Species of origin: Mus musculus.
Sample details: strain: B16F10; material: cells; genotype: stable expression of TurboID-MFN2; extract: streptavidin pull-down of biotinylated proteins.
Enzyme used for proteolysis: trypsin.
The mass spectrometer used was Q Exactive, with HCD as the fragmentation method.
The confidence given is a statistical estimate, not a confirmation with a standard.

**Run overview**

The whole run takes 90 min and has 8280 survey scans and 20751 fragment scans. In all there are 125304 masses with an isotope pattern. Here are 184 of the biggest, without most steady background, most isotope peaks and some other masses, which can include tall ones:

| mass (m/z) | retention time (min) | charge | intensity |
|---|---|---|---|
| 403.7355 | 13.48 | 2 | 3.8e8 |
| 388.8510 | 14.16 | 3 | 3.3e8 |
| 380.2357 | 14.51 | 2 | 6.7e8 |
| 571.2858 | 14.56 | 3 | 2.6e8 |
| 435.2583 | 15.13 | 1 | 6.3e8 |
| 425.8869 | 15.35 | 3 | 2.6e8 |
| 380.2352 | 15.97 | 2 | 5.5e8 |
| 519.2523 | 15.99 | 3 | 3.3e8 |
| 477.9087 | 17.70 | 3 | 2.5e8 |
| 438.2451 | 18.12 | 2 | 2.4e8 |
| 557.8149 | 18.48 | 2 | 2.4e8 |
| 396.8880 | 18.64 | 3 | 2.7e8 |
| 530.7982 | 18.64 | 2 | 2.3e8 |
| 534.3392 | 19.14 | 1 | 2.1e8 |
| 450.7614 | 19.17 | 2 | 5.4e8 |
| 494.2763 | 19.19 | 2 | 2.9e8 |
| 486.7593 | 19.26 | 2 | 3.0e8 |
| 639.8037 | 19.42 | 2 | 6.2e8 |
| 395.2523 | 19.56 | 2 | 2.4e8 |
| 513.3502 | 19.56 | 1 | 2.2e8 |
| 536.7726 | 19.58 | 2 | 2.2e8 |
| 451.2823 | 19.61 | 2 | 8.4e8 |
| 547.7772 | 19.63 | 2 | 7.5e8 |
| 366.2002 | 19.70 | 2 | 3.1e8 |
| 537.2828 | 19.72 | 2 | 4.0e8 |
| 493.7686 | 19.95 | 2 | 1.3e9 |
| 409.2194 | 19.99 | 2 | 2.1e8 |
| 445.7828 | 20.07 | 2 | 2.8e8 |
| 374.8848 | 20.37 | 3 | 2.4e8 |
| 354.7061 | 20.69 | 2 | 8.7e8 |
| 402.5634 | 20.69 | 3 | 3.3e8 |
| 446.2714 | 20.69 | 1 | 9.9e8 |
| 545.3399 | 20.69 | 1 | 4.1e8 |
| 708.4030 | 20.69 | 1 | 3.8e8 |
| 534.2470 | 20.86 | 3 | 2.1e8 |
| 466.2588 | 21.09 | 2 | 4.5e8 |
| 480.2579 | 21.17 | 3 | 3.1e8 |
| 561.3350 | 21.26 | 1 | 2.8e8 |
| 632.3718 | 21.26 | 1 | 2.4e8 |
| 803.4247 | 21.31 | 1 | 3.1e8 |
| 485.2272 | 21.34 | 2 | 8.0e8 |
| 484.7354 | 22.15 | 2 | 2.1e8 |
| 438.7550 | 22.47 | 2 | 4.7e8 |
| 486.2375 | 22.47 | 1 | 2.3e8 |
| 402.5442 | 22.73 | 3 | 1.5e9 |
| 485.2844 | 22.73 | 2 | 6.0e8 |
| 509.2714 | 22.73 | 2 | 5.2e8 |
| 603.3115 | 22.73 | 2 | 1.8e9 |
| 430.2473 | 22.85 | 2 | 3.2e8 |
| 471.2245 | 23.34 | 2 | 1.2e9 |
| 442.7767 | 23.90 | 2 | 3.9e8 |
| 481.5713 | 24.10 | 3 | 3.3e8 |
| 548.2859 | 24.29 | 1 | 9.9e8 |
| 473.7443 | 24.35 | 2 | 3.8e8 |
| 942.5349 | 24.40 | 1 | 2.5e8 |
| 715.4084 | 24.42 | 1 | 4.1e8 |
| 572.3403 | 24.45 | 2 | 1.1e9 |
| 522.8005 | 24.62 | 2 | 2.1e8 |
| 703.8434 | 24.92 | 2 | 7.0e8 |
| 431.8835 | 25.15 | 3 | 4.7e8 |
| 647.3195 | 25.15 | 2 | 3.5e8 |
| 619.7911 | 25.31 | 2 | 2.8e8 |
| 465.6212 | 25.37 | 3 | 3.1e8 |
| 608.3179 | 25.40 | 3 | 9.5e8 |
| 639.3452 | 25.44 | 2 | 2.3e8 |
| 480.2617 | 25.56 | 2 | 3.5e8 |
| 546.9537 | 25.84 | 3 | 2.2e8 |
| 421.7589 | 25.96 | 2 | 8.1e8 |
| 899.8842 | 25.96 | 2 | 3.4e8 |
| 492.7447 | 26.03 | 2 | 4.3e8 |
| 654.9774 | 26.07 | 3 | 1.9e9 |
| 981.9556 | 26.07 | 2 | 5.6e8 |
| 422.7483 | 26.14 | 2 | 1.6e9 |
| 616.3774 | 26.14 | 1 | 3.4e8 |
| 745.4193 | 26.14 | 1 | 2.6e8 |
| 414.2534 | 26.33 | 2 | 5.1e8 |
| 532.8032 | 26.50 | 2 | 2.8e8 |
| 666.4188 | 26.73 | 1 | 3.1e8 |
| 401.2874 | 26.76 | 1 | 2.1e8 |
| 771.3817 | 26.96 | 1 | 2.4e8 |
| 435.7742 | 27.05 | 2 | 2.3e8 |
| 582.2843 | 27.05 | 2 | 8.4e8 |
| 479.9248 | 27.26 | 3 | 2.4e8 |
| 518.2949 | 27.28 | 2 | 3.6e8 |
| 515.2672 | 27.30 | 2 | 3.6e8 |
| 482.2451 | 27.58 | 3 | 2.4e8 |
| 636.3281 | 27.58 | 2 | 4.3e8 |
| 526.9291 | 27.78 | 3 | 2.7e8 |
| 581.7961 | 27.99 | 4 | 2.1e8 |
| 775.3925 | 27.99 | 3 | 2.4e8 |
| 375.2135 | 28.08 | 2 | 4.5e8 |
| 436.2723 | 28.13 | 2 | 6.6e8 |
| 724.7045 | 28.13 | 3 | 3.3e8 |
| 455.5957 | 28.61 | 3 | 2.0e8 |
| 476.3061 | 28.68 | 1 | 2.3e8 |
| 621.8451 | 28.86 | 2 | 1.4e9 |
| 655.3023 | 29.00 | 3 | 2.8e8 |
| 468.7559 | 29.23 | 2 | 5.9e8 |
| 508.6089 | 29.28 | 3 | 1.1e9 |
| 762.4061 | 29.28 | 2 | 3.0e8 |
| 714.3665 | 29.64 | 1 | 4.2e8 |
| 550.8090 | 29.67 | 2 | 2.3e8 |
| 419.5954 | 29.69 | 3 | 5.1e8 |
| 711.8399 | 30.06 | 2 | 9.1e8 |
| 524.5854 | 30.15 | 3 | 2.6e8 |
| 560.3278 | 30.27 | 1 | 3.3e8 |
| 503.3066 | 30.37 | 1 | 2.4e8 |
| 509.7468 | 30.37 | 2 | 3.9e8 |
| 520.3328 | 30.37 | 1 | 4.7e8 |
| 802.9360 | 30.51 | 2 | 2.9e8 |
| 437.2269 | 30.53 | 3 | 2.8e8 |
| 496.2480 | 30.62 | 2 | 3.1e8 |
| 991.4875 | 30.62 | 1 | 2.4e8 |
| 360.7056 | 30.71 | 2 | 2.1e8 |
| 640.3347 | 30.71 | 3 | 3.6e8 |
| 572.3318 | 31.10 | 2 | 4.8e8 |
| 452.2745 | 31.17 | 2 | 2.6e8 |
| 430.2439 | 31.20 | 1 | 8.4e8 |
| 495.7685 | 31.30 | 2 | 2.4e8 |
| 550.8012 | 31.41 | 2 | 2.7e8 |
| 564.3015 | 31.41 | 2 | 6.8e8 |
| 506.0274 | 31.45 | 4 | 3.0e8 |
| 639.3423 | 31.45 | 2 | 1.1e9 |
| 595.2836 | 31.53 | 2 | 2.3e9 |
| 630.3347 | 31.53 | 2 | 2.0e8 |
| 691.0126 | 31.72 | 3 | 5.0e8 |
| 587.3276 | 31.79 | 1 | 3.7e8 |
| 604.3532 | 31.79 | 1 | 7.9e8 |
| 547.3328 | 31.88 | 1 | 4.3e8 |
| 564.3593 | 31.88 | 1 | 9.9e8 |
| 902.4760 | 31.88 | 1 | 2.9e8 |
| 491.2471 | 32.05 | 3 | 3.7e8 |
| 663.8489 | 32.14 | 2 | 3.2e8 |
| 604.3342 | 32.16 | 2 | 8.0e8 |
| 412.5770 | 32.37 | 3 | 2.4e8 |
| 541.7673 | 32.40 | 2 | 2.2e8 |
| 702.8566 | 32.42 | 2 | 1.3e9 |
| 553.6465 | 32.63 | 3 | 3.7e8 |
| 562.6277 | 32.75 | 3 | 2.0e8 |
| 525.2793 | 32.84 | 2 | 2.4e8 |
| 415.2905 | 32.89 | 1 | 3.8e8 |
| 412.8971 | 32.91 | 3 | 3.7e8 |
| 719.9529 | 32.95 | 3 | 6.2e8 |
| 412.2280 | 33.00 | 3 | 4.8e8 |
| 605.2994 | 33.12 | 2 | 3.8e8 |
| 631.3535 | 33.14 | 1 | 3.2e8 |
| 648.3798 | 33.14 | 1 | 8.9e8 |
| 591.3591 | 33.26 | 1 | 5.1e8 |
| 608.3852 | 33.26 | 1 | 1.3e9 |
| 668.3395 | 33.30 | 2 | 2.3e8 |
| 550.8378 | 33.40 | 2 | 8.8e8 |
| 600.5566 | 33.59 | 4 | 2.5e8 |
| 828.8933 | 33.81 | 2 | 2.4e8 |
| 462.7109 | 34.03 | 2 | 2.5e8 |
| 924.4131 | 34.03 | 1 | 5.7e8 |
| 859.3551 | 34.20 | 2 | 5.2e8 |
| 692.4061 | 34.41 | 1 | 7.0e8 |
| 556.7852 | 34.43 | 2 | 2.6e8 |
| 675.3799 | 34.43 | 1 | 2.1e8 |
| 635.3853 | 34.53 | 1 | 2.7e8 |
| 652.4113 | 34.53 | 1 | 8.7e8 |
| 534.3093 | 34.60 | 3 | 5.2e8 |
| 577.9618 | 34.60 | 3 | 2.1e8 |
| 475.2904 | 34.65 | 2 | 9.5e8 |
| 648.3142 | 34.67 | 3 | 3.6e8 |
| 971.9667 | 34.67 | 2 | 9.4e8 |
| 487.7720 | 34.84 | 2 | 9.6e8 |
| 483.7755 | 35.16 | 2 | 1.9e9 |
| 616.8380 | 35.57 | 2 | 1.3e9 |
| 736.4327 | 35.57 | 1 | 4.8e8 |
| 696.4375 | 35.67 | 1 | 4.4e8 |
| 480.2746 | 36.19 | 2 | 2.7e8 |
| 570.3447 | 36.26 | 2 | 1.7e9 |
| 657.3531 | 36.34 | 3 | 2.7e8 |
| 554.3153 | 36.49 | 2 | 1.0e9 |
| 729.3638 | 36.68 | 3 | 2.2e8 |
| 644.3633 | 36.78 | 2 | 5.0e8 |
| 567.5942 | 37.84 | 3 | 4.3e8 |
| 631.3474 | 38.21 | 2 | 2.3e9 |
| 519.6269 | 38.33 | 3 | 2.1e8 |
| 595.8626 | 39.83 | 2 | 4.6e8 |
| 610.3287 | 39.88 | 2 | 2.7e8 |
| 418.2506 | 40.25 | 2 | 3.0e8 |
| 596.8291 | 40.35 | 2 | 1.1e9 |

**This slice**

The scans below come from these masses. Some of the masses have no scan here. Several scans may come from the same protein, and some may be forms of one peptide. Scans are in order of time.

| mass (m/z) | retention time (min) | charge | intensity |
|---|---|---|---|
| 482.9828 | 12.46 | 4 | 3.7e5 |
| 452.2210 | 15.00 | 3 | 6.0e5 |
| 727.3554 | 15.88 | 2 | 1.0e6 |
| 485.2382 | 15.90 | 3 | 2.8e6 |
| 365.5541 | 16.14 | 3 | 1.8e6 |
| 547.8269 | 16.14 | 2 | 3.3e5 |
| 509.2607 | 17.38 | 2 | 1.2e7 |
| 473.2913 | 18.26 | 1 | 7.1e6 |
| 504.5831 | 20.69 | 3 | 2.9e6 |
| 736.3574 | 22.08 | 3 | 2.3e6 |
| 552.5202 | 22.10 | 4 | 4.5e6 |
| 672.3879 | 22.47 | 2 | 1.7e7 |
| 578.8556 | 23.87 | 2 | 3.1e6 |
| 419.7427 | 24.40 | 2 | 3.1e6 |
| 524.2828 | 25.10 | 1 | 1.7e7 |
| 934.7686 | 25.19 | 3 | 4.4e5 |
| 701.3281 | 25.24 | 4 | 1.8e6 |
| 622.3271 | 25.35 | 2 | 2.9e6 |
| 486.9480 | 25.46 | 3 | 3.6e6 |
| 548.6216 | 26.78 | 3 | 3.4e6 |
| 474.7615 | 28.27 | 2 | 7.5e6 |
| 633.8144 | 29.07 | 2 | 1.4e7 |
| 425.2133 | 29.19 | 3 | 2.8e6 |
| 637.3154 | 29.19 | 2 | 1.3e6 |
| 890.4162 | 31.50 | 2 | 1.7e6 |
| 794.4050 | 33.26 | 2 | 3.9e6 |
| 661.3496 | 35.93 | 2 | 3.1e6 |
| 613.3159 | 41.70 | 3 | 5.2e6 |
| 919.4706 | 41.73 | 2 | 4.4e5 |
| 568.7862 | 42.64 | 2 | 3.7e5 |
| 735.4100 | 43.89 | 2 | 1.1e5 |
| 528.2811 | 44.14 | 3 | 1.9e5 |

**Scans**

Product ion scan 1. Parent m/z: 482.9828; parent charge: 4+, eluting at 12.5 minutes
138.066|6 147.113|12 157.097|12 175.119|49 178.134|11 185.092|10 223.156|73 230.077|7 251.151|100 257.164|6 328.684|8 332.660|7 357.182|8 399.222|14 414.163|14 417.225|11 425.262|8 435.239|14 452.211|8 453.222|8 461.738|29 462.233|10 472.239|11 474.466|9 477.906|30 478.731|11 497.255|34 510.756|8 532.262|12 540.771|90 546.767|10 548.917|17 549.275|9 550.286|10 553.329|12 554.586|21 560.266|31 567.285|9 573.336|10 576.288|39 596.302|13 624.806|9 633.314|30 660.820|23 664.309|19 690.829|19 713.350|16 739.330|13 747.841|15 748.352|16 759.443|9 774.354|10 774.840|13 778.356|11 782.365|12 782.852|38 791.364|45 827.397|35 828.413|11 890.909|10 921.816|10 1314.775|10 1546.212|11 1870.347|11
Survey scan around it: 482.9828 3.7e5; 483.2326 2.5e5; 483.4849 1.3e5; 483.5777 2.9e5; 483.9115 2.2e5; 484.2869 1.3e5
Call: HLPSNDNASAHETSHRR - 0.99
Peak identities:
int(PS-CO): 157.10
y1: 175.12
int(PS): 185.09
a2: 223.16
int(ND): 230.08
b2: 251.15
y5++: 328.68
b6++: 332.66
int(PSND): 414.16
b4-H2O: 417.23
b4: 435.24
y7-NH3++: 453.22
y7++: 461.74
parent-NH3++++: 478.73
y8++: 497.26
y9-NH3++: 532.26
y9++: 540.77
b5: 549.28
y15+++: 560.27
y10-H2O++: 567.29
y10++: 576.29
y11-NH3++: 624.81
y11++: 633.31
b6: 664.31
y12++: 690.83
y13-NH3++: 739.33
y13++: 747.84
b7: 778.36
y14-H2O++: 782.37
y14-NH3++: 782.85
y14++: 791.36

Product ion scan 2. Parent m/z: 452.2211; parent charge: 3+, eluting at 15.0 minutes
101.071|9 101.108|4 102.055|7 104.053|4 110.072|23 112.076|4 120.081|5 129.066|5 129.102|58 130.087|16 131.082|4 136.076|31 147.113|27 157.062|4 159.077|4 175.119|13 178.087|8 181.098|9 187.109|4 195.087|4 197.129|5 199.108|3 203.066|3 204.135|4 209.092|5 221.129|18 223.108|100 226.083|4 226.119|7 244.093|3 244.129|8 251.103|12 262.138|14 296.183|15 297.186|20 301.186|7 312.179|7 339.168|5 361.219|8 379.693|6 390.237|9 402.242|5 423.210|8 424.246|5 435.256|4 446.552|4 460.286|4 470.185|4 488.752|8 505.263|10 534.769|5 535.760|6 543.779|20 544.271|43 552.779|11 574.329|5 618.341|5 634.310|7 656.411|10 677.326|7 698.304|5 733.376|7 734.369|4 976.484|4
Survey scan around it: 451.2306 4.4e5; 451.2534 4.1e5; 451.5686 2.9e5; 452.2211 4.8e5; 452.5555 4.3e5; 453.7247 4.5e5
Call: SYQDKDLDKDK - 0.99
Peak identities:
Q immonium: 101.07
K immonium: 101.11
y1-H2O: 129.10
y1-NH3: 130.09
Y immonium: 136.08
y1: 147.11
y3-NH3++: 187.11
a2: 223.11
int(QD): 244.09
y2-H2O: 244.13
b2: 251.10
y2: 262.14
y3: 390.24
y10+++: 423.21
parent-NH3+++: 446.55
y8++: 488.75
y4: 505.26
y9-H2O++: 543.78
y9-NH3++: 544.27
y9++: 552.78
y5: 618.34
y10++: 634.31
y6: 733.38
y8: 976.48

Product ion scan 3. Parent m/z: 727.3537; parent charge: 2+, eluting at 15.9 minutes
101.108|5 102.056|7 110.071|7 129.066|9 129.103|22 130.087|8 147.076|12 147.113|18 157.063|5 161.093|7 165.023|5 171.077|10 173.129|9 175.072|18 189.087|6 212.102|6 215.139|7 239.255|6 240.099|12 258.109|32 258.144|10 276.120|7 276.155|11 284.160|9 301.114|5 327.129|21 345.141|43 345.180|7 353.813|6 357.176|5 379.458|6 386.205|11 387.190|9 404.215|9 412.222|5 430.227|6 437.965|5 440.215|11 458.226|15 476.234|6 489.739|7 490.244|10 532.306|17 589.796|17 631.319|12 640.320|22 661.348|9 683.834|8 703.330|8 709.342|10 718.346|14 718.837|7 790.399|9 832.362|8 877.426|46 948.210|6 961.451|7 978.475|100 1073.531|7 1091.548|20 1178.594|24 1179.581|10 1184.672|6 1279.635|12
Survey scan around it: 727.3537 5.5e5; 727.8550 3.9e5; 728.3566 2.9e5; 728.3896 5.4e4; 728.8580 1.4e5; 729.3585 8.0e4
Call: SSTSLTSEEKQEK - 0.99
Peak identities:
K immonium: 101.11
E immonium: 102.06
y1-H2O: 129.10
y1-NH3: 130.09
a2: 147.08
y1: 147.11
b2-H2O: 157.06
int(ST-CO): 161.09
int(ST-H2O): 171.08
b2: 175.07
int(ST): 189.09
int(LT): 215.14
b3-H2O: 258.11
y2-H2O: 258.14
b3: 276.12
y2: 276.16
b4-H2O: 345.14
y3-H2O: 386.21
y3-NH3: 387.19
y3: 404.22
b5-H2O: 458.23
b5: 476.23
y8++: 489.74
y4: 532.31
y10++: 589.80
y11-H2O++: 631.32
y11++: 640.32
y5: 661.35
y12++: 683.83
parent-H2O++: 718.35
parent-NH3++: 718.84
y6: 790.40
y7: 877.43
y8-NH3: 961.45
y8: 978.48
y9-H2O: 1073.53
y9: 1091.55
y10: 1178.59
y11: 1279.64

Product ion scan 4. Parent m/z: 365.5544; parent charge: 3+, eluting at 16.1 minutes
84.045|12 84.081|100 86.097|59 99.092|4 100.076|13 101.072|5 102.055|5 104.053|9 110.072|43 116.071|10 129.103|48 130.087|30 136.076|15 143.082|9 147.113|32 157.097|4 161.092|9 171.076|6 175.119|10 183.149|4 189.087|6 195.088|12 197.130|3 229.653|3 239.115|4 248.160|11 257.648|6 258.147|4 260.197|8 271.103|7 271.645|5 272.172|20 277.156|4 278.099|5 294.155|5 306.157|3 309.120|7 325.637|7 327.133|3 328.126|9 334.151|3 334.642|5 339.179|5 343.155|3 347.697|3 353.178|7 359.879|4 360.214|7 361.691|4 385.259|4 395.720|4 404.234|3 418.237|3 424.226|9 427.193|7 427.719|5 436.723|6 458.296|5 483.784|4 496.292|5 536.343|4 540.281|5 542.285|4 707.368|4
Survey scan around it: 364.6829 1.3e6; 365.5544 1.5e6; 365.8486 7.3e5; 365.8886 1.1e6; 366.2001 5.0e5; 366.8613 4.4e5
Call: KGHVHYLIK - 0.99
Peak identities:
K-NH3 immonium: 84.08
L/I immonium: 86.10
H immonium: 110.07
y1-H2O: 129.10
y1-NH3: 130.09
Y immonium: 136.08
y1: 147.11
y2: 260.20
b5-NH3++: 271.65
int(GHV): 294.16
b3-NH3: 306.16
b6-NH3++: 353.18
parent-NH3+++: 359.88
b6++: 361.69
b4-H2O: 404.23
b7++: 418.24
y8++: 483.78
y4: 536.34
b5-NH3: 542.29

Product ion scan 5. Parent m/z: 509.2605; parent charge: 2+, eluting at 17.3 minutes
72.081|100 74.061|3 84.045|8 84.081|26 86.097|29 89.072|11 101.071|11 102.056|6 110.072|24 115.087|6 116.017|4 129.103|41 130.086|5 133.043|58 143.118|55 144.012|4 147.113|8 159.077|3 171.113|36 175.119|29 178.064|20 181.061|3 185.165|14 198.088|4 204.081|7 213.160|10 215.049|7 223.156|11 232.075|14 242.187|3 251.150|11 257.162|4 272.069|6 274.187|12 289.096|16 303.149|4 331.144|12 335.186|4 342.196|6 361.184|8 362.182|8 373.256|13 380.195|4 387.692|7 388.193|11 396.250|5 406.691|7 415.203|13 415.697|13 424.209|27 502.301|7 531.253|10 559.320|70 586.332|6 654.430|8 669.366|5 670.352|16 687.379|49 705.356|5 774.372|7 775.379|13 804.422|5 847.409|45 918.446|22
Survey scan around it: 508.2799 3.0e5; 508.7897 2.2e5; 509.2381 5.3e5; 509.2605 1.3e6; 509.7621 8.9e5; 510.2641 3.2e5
Call: VAC[Carbamidomethyl]QGEVVR - 0.99
Peak identities:
V immonium: 72.08
E-H2O immonium: 84.05
Q immonium: 101.07
E immonium: 102.06
C(cam) immonium: 133.04
a2: 143.12
b2: 171.11
y1: 175.12
int(AC[Carbamidomethyl]-CO): 204.08
int(AC[Carbamidomethyl]): 232.08
y2-NH3: 257.16
y2: 274.19
int(C[Carbamidomethyl]Q): 289.10
a3: 303.15
b3: 331.14
y6-H2O++: 335.19
y3: 373.26
y7-H2O++: 415.20
y7-NH3++: 415.70
y7++: 424.21
y4: 502.30
y5: 559.32
y6-H2O: 669.37
y6-NH3: 670.35
y6: 687.38
y7: 847.41
y8: 918.45

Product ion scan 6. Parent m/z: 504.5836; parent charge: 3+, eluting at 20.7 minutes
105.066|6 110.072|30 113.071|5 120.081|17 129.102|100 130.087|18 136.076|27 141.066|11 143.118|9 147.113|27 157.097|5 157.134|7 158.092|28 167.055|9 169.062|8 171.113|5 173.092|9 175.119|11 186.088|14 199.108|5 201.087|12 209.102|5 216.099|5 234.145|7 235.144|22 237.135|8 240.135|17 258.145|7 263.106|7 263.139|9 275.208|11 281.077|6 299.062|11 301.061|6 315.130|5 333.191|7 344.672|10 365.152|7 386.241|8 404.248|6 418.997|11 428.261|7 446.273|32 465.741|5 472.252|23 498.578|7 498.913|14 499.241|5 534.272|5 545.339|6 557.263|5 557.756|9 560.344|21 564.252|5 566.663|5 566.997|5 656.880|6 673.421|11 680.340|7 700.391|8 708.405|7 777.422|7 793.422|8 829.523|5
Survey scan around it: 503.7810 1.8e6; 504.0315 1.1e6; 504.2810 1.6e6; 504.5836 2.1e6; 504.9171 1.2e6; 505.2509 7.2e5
Call: QGATSHHLGQNFSK - 0.99
Peak identities:
H immonium: 110.07
F immonium: 120.08
y1-H2O: 129.10
y1-NH3: 130.09
y1: 147.11
a2: 158.09
b2-NH3: 169.06
b2: 186.09
y2: 234.15
y8++: 465.74
parent-H2O+++: 498.58
parent-NH3+++: 498.91
y9++: 534.27
b11-H2O++: 557.26
b11-NH3++: 557.76
b6-H2O: 564.25
y6: 680.34
y7: 793.42

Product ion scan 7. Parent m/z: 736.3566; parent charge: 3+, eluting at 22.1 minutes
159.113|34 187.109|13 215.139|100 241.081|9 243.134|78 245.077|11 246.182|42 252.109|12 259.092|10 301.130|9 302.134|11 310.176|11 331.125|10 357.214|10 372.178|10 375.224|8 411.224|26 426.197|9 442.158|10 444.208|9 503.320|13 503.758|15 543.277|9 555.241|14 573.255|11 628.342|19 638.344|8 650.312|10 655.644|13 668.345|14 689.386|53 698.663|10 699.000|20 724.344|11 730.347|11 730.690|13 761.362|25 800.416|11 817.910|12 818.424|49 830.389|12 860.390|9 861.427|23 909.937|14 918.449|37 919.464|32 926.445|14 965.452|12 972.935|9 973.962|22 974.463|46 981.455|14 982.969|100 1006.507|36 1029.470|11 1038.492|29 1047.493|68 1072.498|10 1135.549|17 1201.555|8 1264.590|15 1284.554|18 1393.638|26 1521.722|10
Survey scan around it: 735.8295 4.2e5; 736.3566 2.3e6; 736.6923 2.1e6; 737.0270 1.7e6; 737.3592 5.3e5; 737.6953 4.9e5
Call: IEENSLKEEESTEGEKEVK - 0.99
Peak identities:
a2: 215.14
int(EE-H2O): 241.08
b2: 243.13
y2: 246.18
int(EE): 259.09
int(ENS): 331.13
y3-H2O: 357.21
b3: 372.18
y3: 375.22
int(ENSL): 444.21
y4: 503.32
y9++: 503.76
b5-H2O: 555.24
b5: 573.26
y17+++: 655.64
y6: 689.39
y18+++: 698.66
y18+++ isotope: 699.00
parent-H2O+++: 730.35
parent-NH3+++: 730.69
y13++: 761.36
y7-H2O: 800.42
y14++: 817.91
y7: 818.42
y15++: 861.43
y16-NH3++: 909.94
y16++: 918.45
y8: 919.46
b8-NH3: 926.45
b17-NH3++: 972.94
y17-H2O++: 973.96
y17-NH3++: 974.46
b17++: 981.46
y17++: 982.97
y9: 1006.51
y18-H2O++: 1038.49
y18++: 1047.49
y10: 1135.55
b10: 1201.56
y11: 1264.59
y12: 1393.64
y13: 1521.72

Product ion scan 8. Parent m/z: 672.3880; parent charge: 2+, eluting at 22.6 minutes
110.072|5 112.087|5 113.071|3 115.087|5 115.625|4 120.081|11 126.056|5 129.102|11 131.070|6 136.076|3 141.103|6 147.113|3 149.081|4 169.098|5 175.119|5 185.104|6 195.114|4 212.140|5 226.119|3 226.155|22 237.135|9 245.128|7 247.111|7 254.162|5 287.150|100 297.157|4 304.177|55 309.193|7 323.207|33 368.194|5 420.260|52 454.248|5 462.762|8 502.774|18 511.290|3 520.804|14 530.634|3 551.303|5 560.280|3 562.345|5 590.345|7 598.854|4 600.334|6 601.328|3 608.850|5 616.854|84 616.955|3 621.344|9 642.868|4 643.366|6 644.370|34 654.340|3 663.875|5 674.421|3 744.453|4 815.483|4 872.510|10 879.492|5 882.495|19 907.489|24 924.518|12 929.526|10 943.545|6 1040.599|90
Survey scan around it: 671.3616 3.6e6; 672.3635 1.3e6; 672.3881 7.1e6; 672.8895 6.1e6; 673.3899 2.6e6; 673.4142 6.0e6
Call: no confident match

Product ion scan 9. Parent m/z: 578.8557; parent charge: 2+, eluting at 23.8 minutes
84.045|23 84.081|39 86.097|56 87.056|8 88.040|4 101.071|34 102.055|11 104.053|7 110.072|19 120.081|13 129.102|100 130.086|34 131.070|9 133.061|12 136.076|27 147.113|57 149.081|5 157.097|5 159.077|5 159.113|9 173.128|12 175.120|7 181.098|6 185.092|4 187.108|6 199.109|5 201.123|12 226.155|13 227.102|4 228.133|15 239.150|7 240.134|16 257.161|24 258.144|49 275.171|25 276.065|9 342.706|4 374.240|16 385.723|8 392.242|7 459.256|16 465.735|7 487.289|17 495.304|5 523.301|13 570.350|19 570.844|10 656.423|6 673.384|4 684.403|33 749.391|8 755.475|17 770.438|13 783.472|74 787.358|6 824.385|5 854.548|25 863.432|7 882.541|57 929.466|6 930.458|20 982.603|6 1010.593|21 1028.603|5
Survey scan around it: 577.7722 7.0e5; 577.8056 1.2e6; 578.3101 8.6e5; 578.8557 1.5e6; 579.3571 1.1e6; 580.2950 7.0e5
Call: IRELTAVVQK - 0.70; else none of these - 0.30
Peak identities:
E-H2O immonium: 84.05
K-NH3 immonium: 84.08
L/I immonium: 86.10
Q immonium: 101.07
E immonium: 102.06
y1-H2O: 129.10
y1-NH3: 130.09
y1: 147.11
int(VQ): 228.13
y2-H2O: 257.16
y2-NH3: 258.14
y2: 275.17
b6++: 342.71
y3: 374.24
b7++: 392.24
b6: 684.40
a7: 755.48
b7: 783.47
a8: 854.55
b8: 882.54
a9: 982.60
b9: 1010.59

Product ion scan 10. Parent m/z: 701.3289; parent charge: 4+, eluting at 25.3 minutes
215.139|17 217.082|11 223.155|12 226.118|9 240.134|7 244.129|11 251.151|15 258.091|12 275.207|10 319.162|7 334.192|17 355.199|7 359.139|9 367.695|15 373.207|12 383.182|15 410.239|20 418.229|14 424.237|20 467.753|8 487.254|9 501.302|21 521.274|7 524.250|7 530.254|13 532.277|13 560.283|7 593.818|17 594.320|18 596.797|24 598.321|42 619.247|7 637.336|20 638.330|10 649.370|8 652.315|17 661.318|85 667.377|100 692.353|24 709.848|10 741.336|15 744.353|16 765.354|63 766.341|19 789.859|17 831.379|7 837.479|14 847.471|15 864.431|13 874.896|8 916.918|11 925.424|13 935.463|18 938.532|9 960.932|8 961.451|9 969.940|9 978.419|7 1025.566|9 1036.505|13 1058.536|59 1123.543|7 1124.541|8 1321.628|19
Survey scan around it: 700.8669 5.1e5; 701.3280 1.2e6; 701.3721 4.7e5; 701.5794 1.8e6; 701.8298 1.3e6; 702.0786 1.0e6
Call: HIKEEPLSEEEPC[Carbamidomethyl]TSTAVPS[Phospho]PEKK - 0.99
Peak identities:
int(SE): 217.08
a2: 223.16
b2: 251.15
int(PC[Carbamidomethyl]): 258.09
y2: 275.21
y6-H3PO4++: 334.19
int(PEK): 355.20
int(PC[Carbamidomethyl]T): 359.14
b6++: 367.70
y6++: 383.18
b7++: 424.24
b8++: 467.75
y4: 501.30
b9++: 532.28
b10++: 596.80
int(PS[Phospho]PEK): 619.25
b5: 637.34
b11-H2O++: 652.32
b11++: 661.32
y6-H3PO4: 667.38
y13-H3PO4++: 692.35
b12++: 709.85
y13++: 741.34
y6: 765.35
b13++: 789.86
b14-H2O++: 831.38
y8-H3PO4: 837.48
b7: 847.47
y7: 864.43
b15-H2O++: 874.90
b16-H2O++: 925.42
y8: 935.46
y9-H3PO4: 938.53
b17-H2O++: 960.93
b17++: 969.94
y17++: 978.42
y10-H3PO4: 1025.57
y9: 1036.51
y10: 1123.54
y10 isotope: 1124.54
b11: 1321.63

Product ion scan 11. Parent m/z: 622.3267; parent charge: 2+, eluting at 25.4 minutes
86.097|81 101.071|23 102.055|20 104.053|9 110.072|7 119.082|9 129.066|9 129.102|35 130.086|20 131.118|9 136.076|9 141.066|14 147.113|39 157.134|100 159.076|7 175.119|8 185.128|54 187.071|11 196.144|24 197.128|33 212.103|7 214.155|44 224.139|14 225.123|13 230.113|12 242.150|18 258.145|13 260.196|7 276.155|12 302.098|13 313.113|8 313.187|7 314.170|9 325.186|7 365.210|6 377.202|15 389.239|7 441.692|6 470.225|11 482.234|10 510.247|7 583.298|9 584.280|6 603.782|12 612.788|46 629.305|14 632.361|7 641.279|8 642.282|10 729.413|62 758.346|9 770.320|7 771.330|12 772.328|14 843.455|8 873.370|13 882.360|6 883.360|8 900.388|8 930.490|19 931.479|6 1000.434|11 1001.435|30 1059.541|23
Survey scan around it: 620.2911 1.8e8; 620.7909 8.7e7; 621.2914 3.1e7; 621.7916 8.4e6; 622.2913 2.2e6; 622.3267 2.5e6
Call: AIESNPGSVELK - 0.90
Peak identities:
L/I immonium: 86.10
E immonium: 102.06
y1-H2O: 129.10
y1-NH3: 130.09
y1: 147.11
a2: 157.13
b2: 185.13
y2: 260.20
b3: 314.17
y7++: 365.21
y3: 389.24
int(PGSVE): 470.23
y6: 632.36
y7: 729.41
y8: 843.46
y9: 930.49
y10: 1059.54
Likely interfering peptide: ADDADEFGYSR, 2+, precursor 623.25. Ions: y1 175.12, b2 187.07, b3 302.10, y4 482.23, y5 629.31, y6 758.35, y7 873.37

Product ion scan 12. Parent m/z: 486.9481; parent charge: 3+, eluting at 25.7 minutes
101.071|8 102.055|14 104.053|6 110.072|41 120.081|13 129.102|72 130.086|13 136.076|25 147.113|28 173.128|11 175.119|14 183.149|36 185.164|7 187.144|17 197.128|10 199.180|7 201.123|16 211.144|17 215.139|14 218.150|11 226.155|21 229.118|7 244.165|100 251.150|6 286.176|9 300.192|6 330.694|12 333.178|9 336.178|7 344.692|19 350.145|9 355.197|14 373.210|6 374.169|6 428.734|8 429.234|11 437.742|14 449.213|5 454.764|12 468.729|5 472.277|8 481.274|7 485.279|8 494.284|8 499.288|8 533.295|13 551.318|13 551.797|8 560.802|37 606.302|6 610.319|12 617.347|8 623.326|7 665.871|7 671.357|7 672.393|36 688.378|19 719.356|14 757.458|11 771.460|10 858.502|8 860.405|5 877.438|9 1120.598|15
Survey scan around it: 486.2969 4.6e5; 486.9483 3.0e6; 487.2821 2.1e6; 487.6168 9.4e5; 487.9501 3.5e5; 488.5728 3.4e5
Call: KPLPDHVSIVEPK - 0.99
Peak identities:
E immonium: 102.06
H immonium: 110.07
y1-H2O: 129.10
y1-NH3: 130.09
y1: 147.11
int(SI-CO): 173.13
int(PL-CO): 183.15
int(SI): 201.12
int(PL): 211.14
b2: 226.16
int(VE): 229.12
y2: 244.17
int(VSI): 300.19
b6-NH3++: 336.18
b6++: 344.69
int(PDH): 350.15
y3-H2O: 355.20
y3: 373.21
b8-H2O++: 428.73
int(SIVE): 429.23
b8++: 437.74
int(PDHV): 449.21
y8++: 454.76
y4: 472.28
parent-NH3+++: 481.27
b9-H2O++: 485.28
b9++: 494.28
b5: 551.32
y10-H2O++: 551.80
y10++: 560.80
y11++: 617.35
y12++: 665.87
b6-NH3: 671.36
y6: 672.39
b6: 688.38
y7: 771.46
y10: 1120.60

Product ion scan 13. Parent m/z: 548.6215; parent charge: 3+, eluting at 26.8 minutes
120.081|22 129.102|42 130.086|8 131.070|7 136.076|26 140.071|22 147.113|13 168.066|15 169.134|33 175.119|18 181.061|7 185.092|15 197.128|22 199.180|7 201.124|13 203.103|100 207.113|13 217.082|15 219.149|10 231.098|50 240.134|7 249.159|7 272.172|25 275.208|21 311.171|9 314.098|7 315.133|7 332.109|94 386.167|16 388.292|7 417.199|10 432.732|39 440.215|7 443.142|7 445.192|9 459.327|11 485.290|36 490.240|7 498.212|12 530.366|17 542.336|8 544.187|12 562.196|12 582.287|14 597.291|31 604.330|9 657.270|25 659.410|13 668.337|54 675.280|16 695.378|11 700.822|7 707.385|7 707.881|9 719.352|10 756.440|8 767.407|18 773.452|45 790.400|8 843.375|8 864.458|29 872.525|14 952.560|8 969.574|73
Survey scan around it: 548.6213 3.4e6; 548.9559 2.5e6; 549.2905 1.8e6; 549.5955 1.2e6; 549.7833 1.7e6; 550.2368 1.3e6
Call: TETDDLPVNEAAIKK - 0.99
Peak identities:
y1-H2O: 129.10
y1-NH3: 130.09
y1: 147.11
a2: 203.10
b2: 231.10
y2: 275.21
int(PVN): 311.17
int(TDD-H2O): 314.10
int(NEA): 315.13
int(TDD): 332.11
int(NEAA): 386.17
y3: 388.29
int(PVNE): 440.22
int(TDDL): 445.19
y4: 459.33
y9++: 485.29
y5: 530.37
b5-H2O: 544.19
b5: 562.20
int(PVNEAA): 582.29
b6-H2O: 657.27
y6: 659.41
b6: 675.28
y13++: 707.39
y13++ isotope: 707.88
y7: 773.45
y8: 872.53
y9: 969.57

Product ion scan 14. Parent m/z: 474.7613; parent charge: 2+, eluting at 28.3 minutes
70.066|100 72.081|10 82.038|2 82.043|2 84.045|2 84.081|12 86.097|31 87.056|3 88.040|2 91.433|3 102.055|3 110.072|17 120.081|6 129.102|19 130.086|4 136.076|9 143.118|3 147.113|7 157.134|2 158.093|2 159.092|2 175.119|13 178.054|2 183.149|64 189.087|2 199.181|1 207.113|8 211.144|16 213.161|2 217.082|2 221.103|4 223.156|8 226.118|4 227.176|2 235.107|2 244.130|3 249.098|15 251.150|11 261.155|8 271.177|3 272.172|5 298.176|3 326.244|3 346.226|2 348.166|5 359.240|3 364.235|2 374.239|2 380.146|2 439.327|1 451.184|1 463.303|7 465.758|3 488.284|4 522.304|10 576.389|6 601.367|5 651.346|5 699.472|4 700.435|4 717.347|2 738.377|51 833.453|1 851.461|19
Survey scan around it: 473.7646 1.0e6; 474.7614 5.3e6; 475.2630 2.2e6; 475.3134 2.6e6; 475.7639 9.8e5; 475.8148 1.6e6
Call: PLSEYALR - 0.99
Peak identities:
P immonium: 70.07
E-H2O immonium: 84.05
L/I immonium: 86.10
E immonium: 102.06
Y immonium: 136.08
y1-NH3: 158.09
y1: 175.12
a2: 183.15
int(SE-CO): 189.09
int(YA-CO): 207.11
b2: 211.14
int(SE): 217.08
int(YA): 235.11
y2-NH3: 271.18
b3: 298.18
y3: 359.24
int(SEY): 380.15
int(SEYA): 451.18
parent-H2O++: 465.76
y4: 522.30
y5: 651.35
y6: 738.38
y7-H2O: 833.45
y7: 851.46

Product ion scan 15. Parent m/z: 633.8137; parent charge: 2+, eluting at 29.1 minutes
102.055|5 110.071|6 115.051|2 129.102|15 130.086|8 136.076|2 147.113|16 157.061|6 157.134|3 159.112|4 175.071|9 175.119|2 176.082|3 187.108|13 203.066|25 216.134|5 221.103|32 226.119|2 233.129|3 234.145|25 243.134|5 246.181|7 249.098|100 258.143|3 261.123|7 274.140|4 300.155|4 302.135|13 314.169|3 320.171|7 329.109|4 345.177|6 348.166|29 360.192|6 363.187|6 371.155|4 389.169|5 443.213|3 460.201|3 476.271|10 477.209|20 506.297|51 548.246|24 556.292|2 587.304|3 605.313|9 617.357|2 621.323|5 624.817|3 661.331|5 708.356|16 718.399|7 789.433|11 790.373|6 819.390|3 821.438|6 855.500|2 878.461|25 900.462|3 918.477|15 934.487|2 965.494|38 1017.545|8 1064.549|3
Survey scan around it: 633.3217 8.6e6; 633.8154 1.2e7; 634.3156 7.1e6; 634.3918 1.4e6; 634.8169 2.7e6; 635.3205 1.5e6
Call: SDVSGLSDPYVK - 0.99
Peak identities:
y1-H2O: 129.10
y1-NH3: 130.09
Y immonium: 136.08
y1: 147.11
a2: 175.07
b2: 203.07
y2: 246.18
int(SGL): 258.14
a3: 274.14
b3: 302.14
int(SGLS): 345.18
int(PYV): 360.19
b4-H2O: 371.16
b4: 389.17
y4: 506.30
y5: 621.32
y6: 708.36
y7: 821.44
y8: 878.46
y9: 965.49

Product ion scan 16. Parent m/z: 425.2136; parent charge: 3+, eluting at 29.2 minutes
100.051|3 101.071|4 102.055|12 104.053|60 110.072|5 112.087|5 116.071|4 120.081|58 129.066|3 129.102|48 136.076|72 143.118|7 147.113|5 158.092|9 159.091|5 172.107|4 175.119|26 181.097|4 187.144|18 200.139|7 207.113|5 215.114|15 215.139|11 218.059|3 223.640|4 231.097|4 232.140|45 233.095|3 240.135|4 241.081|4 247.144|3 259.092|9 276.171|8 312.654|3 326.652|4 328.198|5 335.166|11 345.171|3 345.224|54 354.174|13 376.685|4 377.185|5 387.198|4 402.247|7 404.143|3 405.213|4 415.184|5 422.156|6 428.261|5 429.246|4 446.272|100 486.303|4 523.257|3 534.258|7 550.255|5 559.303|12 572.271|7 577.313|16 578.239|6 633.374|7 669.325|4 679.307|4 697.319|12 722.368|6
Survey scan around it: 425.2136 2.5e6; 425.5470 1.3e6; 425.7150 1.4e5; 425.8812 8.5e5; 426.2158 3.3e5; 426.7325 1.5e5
Call: FKEEYMTLGR - 0.98
Peak identities:
E immonium: 102.06
M immonium: 104.05
R-NH3 immonium: 112.09
F immonium: 120.08
Y immonium: 136.08
y1-NH3: 158.09
y1: 175.12
int(TL-CO): 187.14
y2-NH3: 215.11
int(TL): 215.14
y4++: 223.64
int(EE-CO): 231.10
y2: 232.14
int(MT): 233.10
int(EE-H2O): 241.08
int(EE): 259.09
b2: 276.17
y3-NH3: 328.20
y3: 345.22
int(EEY-H2O): 404.14
b3: 405.21
int(EEY): 422.16
y4-H2O: 428.26
y4-NH3: 429.25
y4: 446.27
b4: 534.26
b9++: 550.26
y5-H2O: 559.30
y5: 577.31
a5: 669.33
b5-H2O: 679.31
b5: 697.32
y6-H2O: 722.37

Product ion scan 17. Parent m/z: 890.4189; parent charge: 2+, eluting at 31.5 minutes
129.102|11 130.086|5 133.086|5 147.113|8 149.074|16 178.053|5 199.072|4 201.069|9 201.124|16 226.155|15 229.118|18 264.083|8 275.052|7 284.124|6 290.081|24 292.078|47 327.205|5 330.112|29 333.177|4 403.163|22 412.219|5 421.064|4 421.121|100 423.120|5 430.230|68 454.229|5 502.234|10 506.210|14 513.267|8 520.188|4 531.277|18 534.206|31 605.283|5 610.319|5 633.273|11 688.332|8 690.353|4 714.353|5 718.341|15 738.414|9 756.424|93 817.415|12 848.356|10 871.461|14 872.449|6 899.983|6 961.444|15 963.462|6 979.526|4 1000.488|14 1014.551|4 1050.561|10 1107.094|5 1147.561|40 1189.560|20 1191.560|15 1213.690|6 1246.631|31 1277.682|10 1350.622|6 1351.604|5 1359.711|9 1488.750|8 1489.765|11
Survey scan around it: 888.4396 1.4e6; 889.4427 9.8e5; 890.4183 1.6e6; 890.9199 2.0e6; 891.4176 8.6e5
Call: MC[Carbamidomethyl]EIVFEDPKTPGEK - 0.99
Peak identities:
y1-H2O: 129.10
y1-NH3: 130.09
y1: 147.11
int(PK): 226.16
a2: 264.08
int(PGE): 284.12
int(C[Carbamidomethyl]E): 290.08
b2: 292.08
int(PKT): 327.21
y3: 333.18
int(C[Carbamidomethyl]EI): 403.16
y4-H2O: 412.22
b3: 421.12
y4: 430.23
int(C[Carbamidomethyl]EIV): 502.23
a4: 506.21
y5-H2O: 513.27
y5: 531.28
b4: 534.21
int(PKTPGE): 610.32
b5: 633.27
y7-H2O: 738.41
y7: 756.42
y9: 1000.49
y10: 1147.56
y11: 1246.63
y12: 1359.71
y13: 1488.75
y13 isotope: 1489.77

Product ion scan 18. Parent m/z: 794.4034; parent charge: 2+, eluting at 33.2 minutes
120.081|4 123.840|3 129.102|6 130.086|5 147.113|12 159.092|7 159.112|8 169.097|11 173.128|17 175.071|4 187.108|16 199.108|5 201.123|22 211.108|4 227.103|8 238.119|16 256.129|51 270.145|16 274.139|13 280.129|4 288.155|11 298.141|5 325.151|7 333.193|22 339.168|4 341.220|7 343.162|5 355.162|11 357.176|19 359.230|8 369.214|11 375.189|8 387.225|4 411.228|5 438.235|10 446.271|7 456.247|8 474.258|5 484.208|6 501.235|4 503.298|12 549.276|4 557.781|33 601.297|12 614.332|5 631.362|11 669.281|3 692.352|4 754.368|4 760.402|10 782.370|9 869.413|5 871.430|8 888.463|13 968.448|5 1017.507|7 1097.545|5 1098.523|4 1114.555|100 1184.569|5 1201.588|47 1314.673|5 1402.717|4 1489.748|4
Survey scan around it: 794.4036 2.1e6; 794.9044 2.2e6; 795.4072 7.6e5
Call: VSSLSPEQEQGLWK - 0.99
Peak identities:
y1-H2O: 129.10
y1-NH3: 130.09
y1: 147.11
W immonium: 159.09
a2: 159.11
b2-H2O: 169.10
int(SL-CO): 173.13
int(SS): 175.07
b2: 187.11
int(PE-CO): 199.11
int(SL): 201.12
int(PE): 227.10
b3-H2O: 256.13
int(SSL-H2O): 270.15
b3: 274.14
int(SSL): 288.16
y2: 333.19
int(PEQ): 355.16
a4: 359.23
b4-H2O: 369.21
int(SSLS): 375.19
b4: 387.23
b5-H2O: 456.25
b5: 474.26
int(PEQE): 484.21
y4: 503.30
y9++: 557.78
y10++: 601.30
y5-NH3: 614.33
y5: 631.36
int(PEQEQG): 669.28
y12-H2O++: 692.35
y6: 760.40
y7-NH3: 871.43
y7: 888.46
y8: 1017.51
y9: 1114.56
y10-NH3: 1184.57
y10: 1201.59
y11: 1314.67

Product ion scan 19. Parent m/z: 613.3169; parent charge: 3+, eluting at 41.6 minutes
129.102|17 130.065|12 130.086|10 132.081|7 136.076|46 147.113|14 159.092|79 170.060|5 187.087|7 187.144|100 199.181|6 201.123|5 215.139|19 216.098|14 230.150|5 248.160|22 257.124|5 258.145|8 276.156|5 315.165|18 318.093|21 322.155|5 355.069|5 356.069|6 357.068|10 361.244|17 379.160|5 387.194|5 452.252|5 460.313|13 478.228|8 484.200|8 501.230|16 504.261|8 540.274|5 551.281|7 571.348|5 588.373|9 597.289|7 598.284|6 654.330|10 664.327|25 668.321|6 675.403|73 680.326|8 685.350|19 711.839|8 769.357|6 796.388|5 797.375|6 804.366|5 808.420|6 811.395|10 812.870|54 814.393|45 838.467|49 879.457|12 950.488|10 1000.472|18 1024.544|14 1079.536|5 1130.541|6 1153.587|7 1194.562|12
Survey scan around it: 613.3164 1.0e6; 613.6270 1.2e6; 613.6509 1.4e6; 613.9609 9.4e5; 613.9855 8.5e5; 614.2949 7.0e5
Call: KEENLAEWYSQVITK - 0.99
Peak identities:
y1-H2O: 129.10
y1-NH3: 130.09
Y immonium: 136.08
y1: 147.11
W immonium: 159.09
int(SQ): 216.10
a2: 230.15
y2: 248.16
b2: 258.15
int(SQV): 315.17
y3: 361.24
int(YSQ): 379.16
y4: 460.31
int(YSQV): 478.23
b4-NH3: 484.20
b4: 501.23
y8-NH3++: 504.26
y5-NH3: 571.35
y5: 588.37
b5-NH3: 597.29
b6-NH3: 668.32
y6: 675.40
b6: 685.35
b7-H2O: 796.39
b7: 814.39
y7: 838.47
b8: 1000.47
y8: 1024.54
y9: 1153.59
Likely interfering peptide: TLSDDLDEAAKEFQEK, 3+, precursor 613.63. Ions: b2 215.14, y2 276.16, y4 551.28, y5 680.33, y6 808.42, y7 879.46, y8 950.49, y9 1079.54, y10 1194.56

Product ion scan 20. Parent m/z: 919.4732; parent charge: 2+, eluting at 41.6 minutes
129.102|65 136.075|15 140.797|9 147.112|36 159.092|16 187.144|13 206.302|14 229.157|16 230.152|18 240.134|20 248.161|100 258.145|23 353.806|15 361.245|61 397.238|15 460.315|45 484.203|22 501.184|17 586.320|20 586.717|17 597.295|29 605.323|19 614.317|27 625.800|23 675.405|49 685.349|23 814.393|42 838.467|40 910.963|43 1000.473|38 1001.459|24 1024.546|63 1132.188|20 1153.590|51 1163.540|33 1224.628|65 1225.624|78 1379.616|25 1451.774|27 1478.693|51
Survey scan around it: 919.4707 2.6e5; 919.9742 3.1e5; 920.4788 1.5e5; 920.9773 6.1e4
The same neutral mass as scan 19, in a different charge state and at about the same time. Recurring here: scan 19's y1, y2, y3, y4, y6, y7, y8 and y9.
Call: KEENLAEWYSQVITK - 0.99
Peak identities:
y1-H2O: 129.10
Y immonium: 136.08
y1: 147.11
W immonium: 159.09
a2: 230.15
b2-H2O: 240.13
y2: 248.16
b2: 258.15
y3: 361.25
y4: 460.32
b4-NH3: 484.20
a5: 586.32
b5-NH3: 597.30
b5: 614.32
y6: 675.41
b6: 685.35
b7: 814.39
y7: 838.47
parent-NH3++: 910.96
b8: 1000.47
y8: 1024.55
y9: 1153.59
b9: 1163.54
y10: 1224.63
y10 isotope: 1225.62

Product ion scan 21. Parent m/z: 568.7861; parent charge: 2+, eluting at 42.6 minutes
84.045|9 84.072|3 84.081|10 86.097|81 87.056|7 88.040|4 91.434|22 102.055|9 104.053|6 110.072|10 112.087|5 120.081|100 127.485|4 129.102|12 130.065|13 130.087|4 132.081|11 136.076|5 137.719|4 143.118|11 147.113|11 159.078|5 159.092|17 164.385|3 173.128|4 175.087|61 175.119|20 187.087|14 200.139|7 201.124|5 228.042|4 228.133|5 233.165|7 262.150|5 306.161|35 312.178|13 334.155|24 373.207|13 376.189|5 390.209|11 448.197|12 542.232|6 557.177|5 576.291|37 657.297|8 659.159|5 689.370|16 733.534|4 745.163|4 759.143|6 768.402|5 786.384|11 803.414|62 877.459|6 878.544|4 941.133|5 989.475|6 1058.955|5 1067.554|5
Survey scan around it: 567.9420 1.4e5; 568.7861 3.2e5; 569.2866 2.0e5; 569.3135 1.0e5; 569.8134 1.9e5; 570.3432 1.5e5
Call: FWNLWQSR - 0.99
Peak identities:
Q-NH3 immonium: 84.05
L/I immonium: 86.10
N immonium: 87.06
R-NH3 immonium: 112.09
F immonium: 120.08
W immonium: 159.09
y1: 175.12
int(NL-CO): 200.14
int(NL): 228.13
y2: 262.15
a2: 306.16
b2: 334.16
y3: 390.21
b3: 448.20
y4: 576.29
y5: 689.37
y6-NH3: 786.38
y6: 803.41

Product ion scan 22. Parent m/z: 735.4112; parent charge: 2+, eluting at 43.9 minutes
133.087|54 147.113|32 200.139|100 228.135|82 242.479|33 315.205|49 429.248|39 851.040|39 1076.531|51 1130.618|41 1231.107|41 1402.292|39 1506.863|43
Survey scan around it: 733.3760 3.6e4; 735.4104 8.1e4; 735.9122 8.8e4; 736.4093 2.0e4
Call: NLINQMLTINPAK - 0.90
Peak identities:
y1: 147.11
a2: 200.14
b2: 228.14
y3: 315.21
y4: 429.25

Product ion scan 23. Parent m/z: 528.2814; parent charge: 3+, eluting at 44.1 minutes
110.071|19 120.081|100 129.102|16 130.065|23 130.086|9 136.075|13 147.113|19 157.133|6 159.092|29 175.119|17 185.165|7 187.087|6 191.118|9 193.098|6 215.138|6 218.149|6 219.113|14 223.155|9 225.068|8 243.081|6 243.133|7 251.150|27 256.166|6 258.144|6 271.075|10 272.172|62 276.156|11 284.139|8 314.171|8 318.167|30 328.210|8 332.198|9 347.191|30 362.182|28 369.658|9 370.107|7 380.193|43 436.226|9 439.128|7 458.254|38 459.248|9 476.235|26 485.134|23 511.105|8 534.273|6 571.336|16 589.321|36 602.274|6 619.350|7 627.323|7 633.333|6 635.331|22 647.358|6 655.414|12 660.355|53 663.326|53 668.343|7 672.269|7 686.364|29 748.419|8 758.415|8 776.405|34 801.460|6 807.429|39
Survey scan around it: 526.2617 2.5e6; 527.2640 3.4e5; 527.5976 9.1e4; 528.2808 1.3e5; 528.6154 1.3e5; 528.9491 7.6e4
Call: HLEPWLFAIEAEK - 0.99
Peak identities:
H immonium: 110.07
F immonium: 120.08
y1-H2O: 129.10
y1-NH3: 130.09
y1: 147.11
W immonium: 159.09
int(FA-CO): 191.12
int(LE-CO): 215.14
int(FA): 219.11
a2: 223.16
int(LE): 243.13
b2: 251.15
y2-H2O: 258.14
y2: 276.16
int(PW): 284.14
int(AIE): 314.17
int(LFA): 332.20
y3: 347.19
b3-H2O: 362.18
b3: 380.19
y4: 476.24
y5: 589.32
a5: 635.33
y6: 660.36
b5: 663.33
b6: 776.41
y7: 807.43

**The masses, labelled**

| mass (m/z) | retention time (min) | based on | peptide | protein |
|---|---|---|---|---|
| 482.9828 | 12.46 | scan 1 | HLPSNDNASAHETSHRR | Zmat1 |
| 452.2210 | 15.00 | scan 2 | SYQDKDLDKDK | Zmat1 |
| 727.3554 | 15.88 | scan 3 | SSTSLTSEEKQEK | Syt4 |
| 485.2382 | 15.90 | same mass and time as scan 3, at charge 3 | SSTSLTSEEKQEK | Syt4 |
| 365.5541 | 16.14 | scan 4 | KGHVHYLIK | Chd4 |
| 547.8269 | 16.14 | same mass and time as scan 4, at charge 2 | KGHVHYLIK | Chd4 |
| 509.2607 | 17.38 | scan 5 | VAC[Carbamidomethyl]QGEVVR | Eprs1 |
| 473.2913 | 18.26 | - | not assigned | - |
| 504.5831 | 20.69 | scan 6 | QGATSHHLGQNFSK | Eprs1 |
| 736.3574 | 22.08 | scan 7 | IEENSLKEEESTEGEKEVK | Chd4 |
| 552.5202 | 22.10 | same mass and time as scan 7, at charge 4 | IEENSLKEEESTEGEKEVK | Chd4 |
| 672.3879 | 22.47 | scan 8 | not assigned | - |
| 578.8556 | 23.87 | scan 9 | IRELTAVVQK (uncertain) | Rps3, if the peptide is right |
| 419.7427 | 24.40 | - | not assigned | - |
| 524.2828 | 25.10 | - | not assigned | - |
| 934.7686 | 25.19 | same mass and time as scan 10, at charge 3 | HIKEEPLSEEEPC[Carbamidomethyl]TSTAVPS[Phospho]PEKK | Nop58 |
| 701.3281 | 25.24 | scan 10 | HIKEEPLSEEEPC[Carbamidomethyl]TSTAVPS[Phospho]PEKK | Nop58 |
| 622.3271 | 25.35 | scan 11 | AIESNPGSVELK | Nrde2 |
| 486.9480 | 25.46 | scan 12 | KPLPDHVSIVEPK | Rps3 |
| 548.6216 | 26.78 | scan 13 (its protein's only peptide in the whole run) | TETDDLPVNEAAIKK | Mtfr2 (rests on one peptide) |
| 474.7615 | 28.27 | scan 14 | PLSEYALR | Mrps33 |
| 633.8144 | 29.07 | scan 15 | SDVSGLSDPYVK | Syt4 |
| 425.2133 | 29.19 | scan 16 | FKEEYMTLGR | Haus8 |
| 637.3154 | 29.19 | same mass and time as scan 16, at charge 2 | FKEEYMTLGR | Haus8 |
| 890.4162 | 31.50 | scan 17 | MC[Carbamidomethyl]EIVFEDPKTPGEK | Eprs1 |
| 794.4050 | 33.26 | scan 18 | VSSLSPEQEQGLWK | Fam76b |
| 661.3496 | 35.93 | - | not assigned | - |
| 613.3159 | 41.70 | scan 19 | KEENLAEWYSQVITK | Eprs1 |
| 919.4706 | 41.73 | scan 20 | KEENLAEWYSQVITK | Eprs1 |
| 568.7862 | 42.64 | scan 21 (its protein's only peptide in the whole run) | FWNLWQSR | Sfi1 (rests on one peptide) |
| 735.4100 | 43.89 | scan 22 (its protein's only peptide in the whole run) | NLINQMLTINPAK | Camk2b (or a close relative) (rests on one peptide) |
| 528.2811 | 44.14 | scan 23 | HLEPWLFAIEAEK | Nrde2 |

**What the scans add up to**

- Scans 1 and 2: 2 peptides of Zinc finger matrin-type protein 1 (Zmat1, Q3V0C1). These scans cover residues 596-612 and 640-650 of its 714 residues.
- Scans 3 and 15: 2 peptides of Synaptotagmin-4 (Syt4, P40749). These scans cover residues 141-153 and 317-328 of its 425 residues.
- Scans 4 and 7: 2 peptides of Chromodomain-helicase-DNA-binding protein 4 (Chd4, Q6PDQ2). These scans cover residues 628-636 and 1559-1577 of its 1915 residues.
- Scans 5, 6, 17, 19 and 20: 4 peptides of Bifunctional glutamate/proline--tRNA ligase (Eprs1, Q8CGC7). These scans cover residues 908-916, 1020-1034 and 1237-1265 of its 1512 residues.
- Scans 11 and 23: 2 peptides of Nuclear exosome regulator NRDE2 (Nrde2, Q80XC6). These scans cover residues 382-393 and 1038-1050 of its 1172 residues.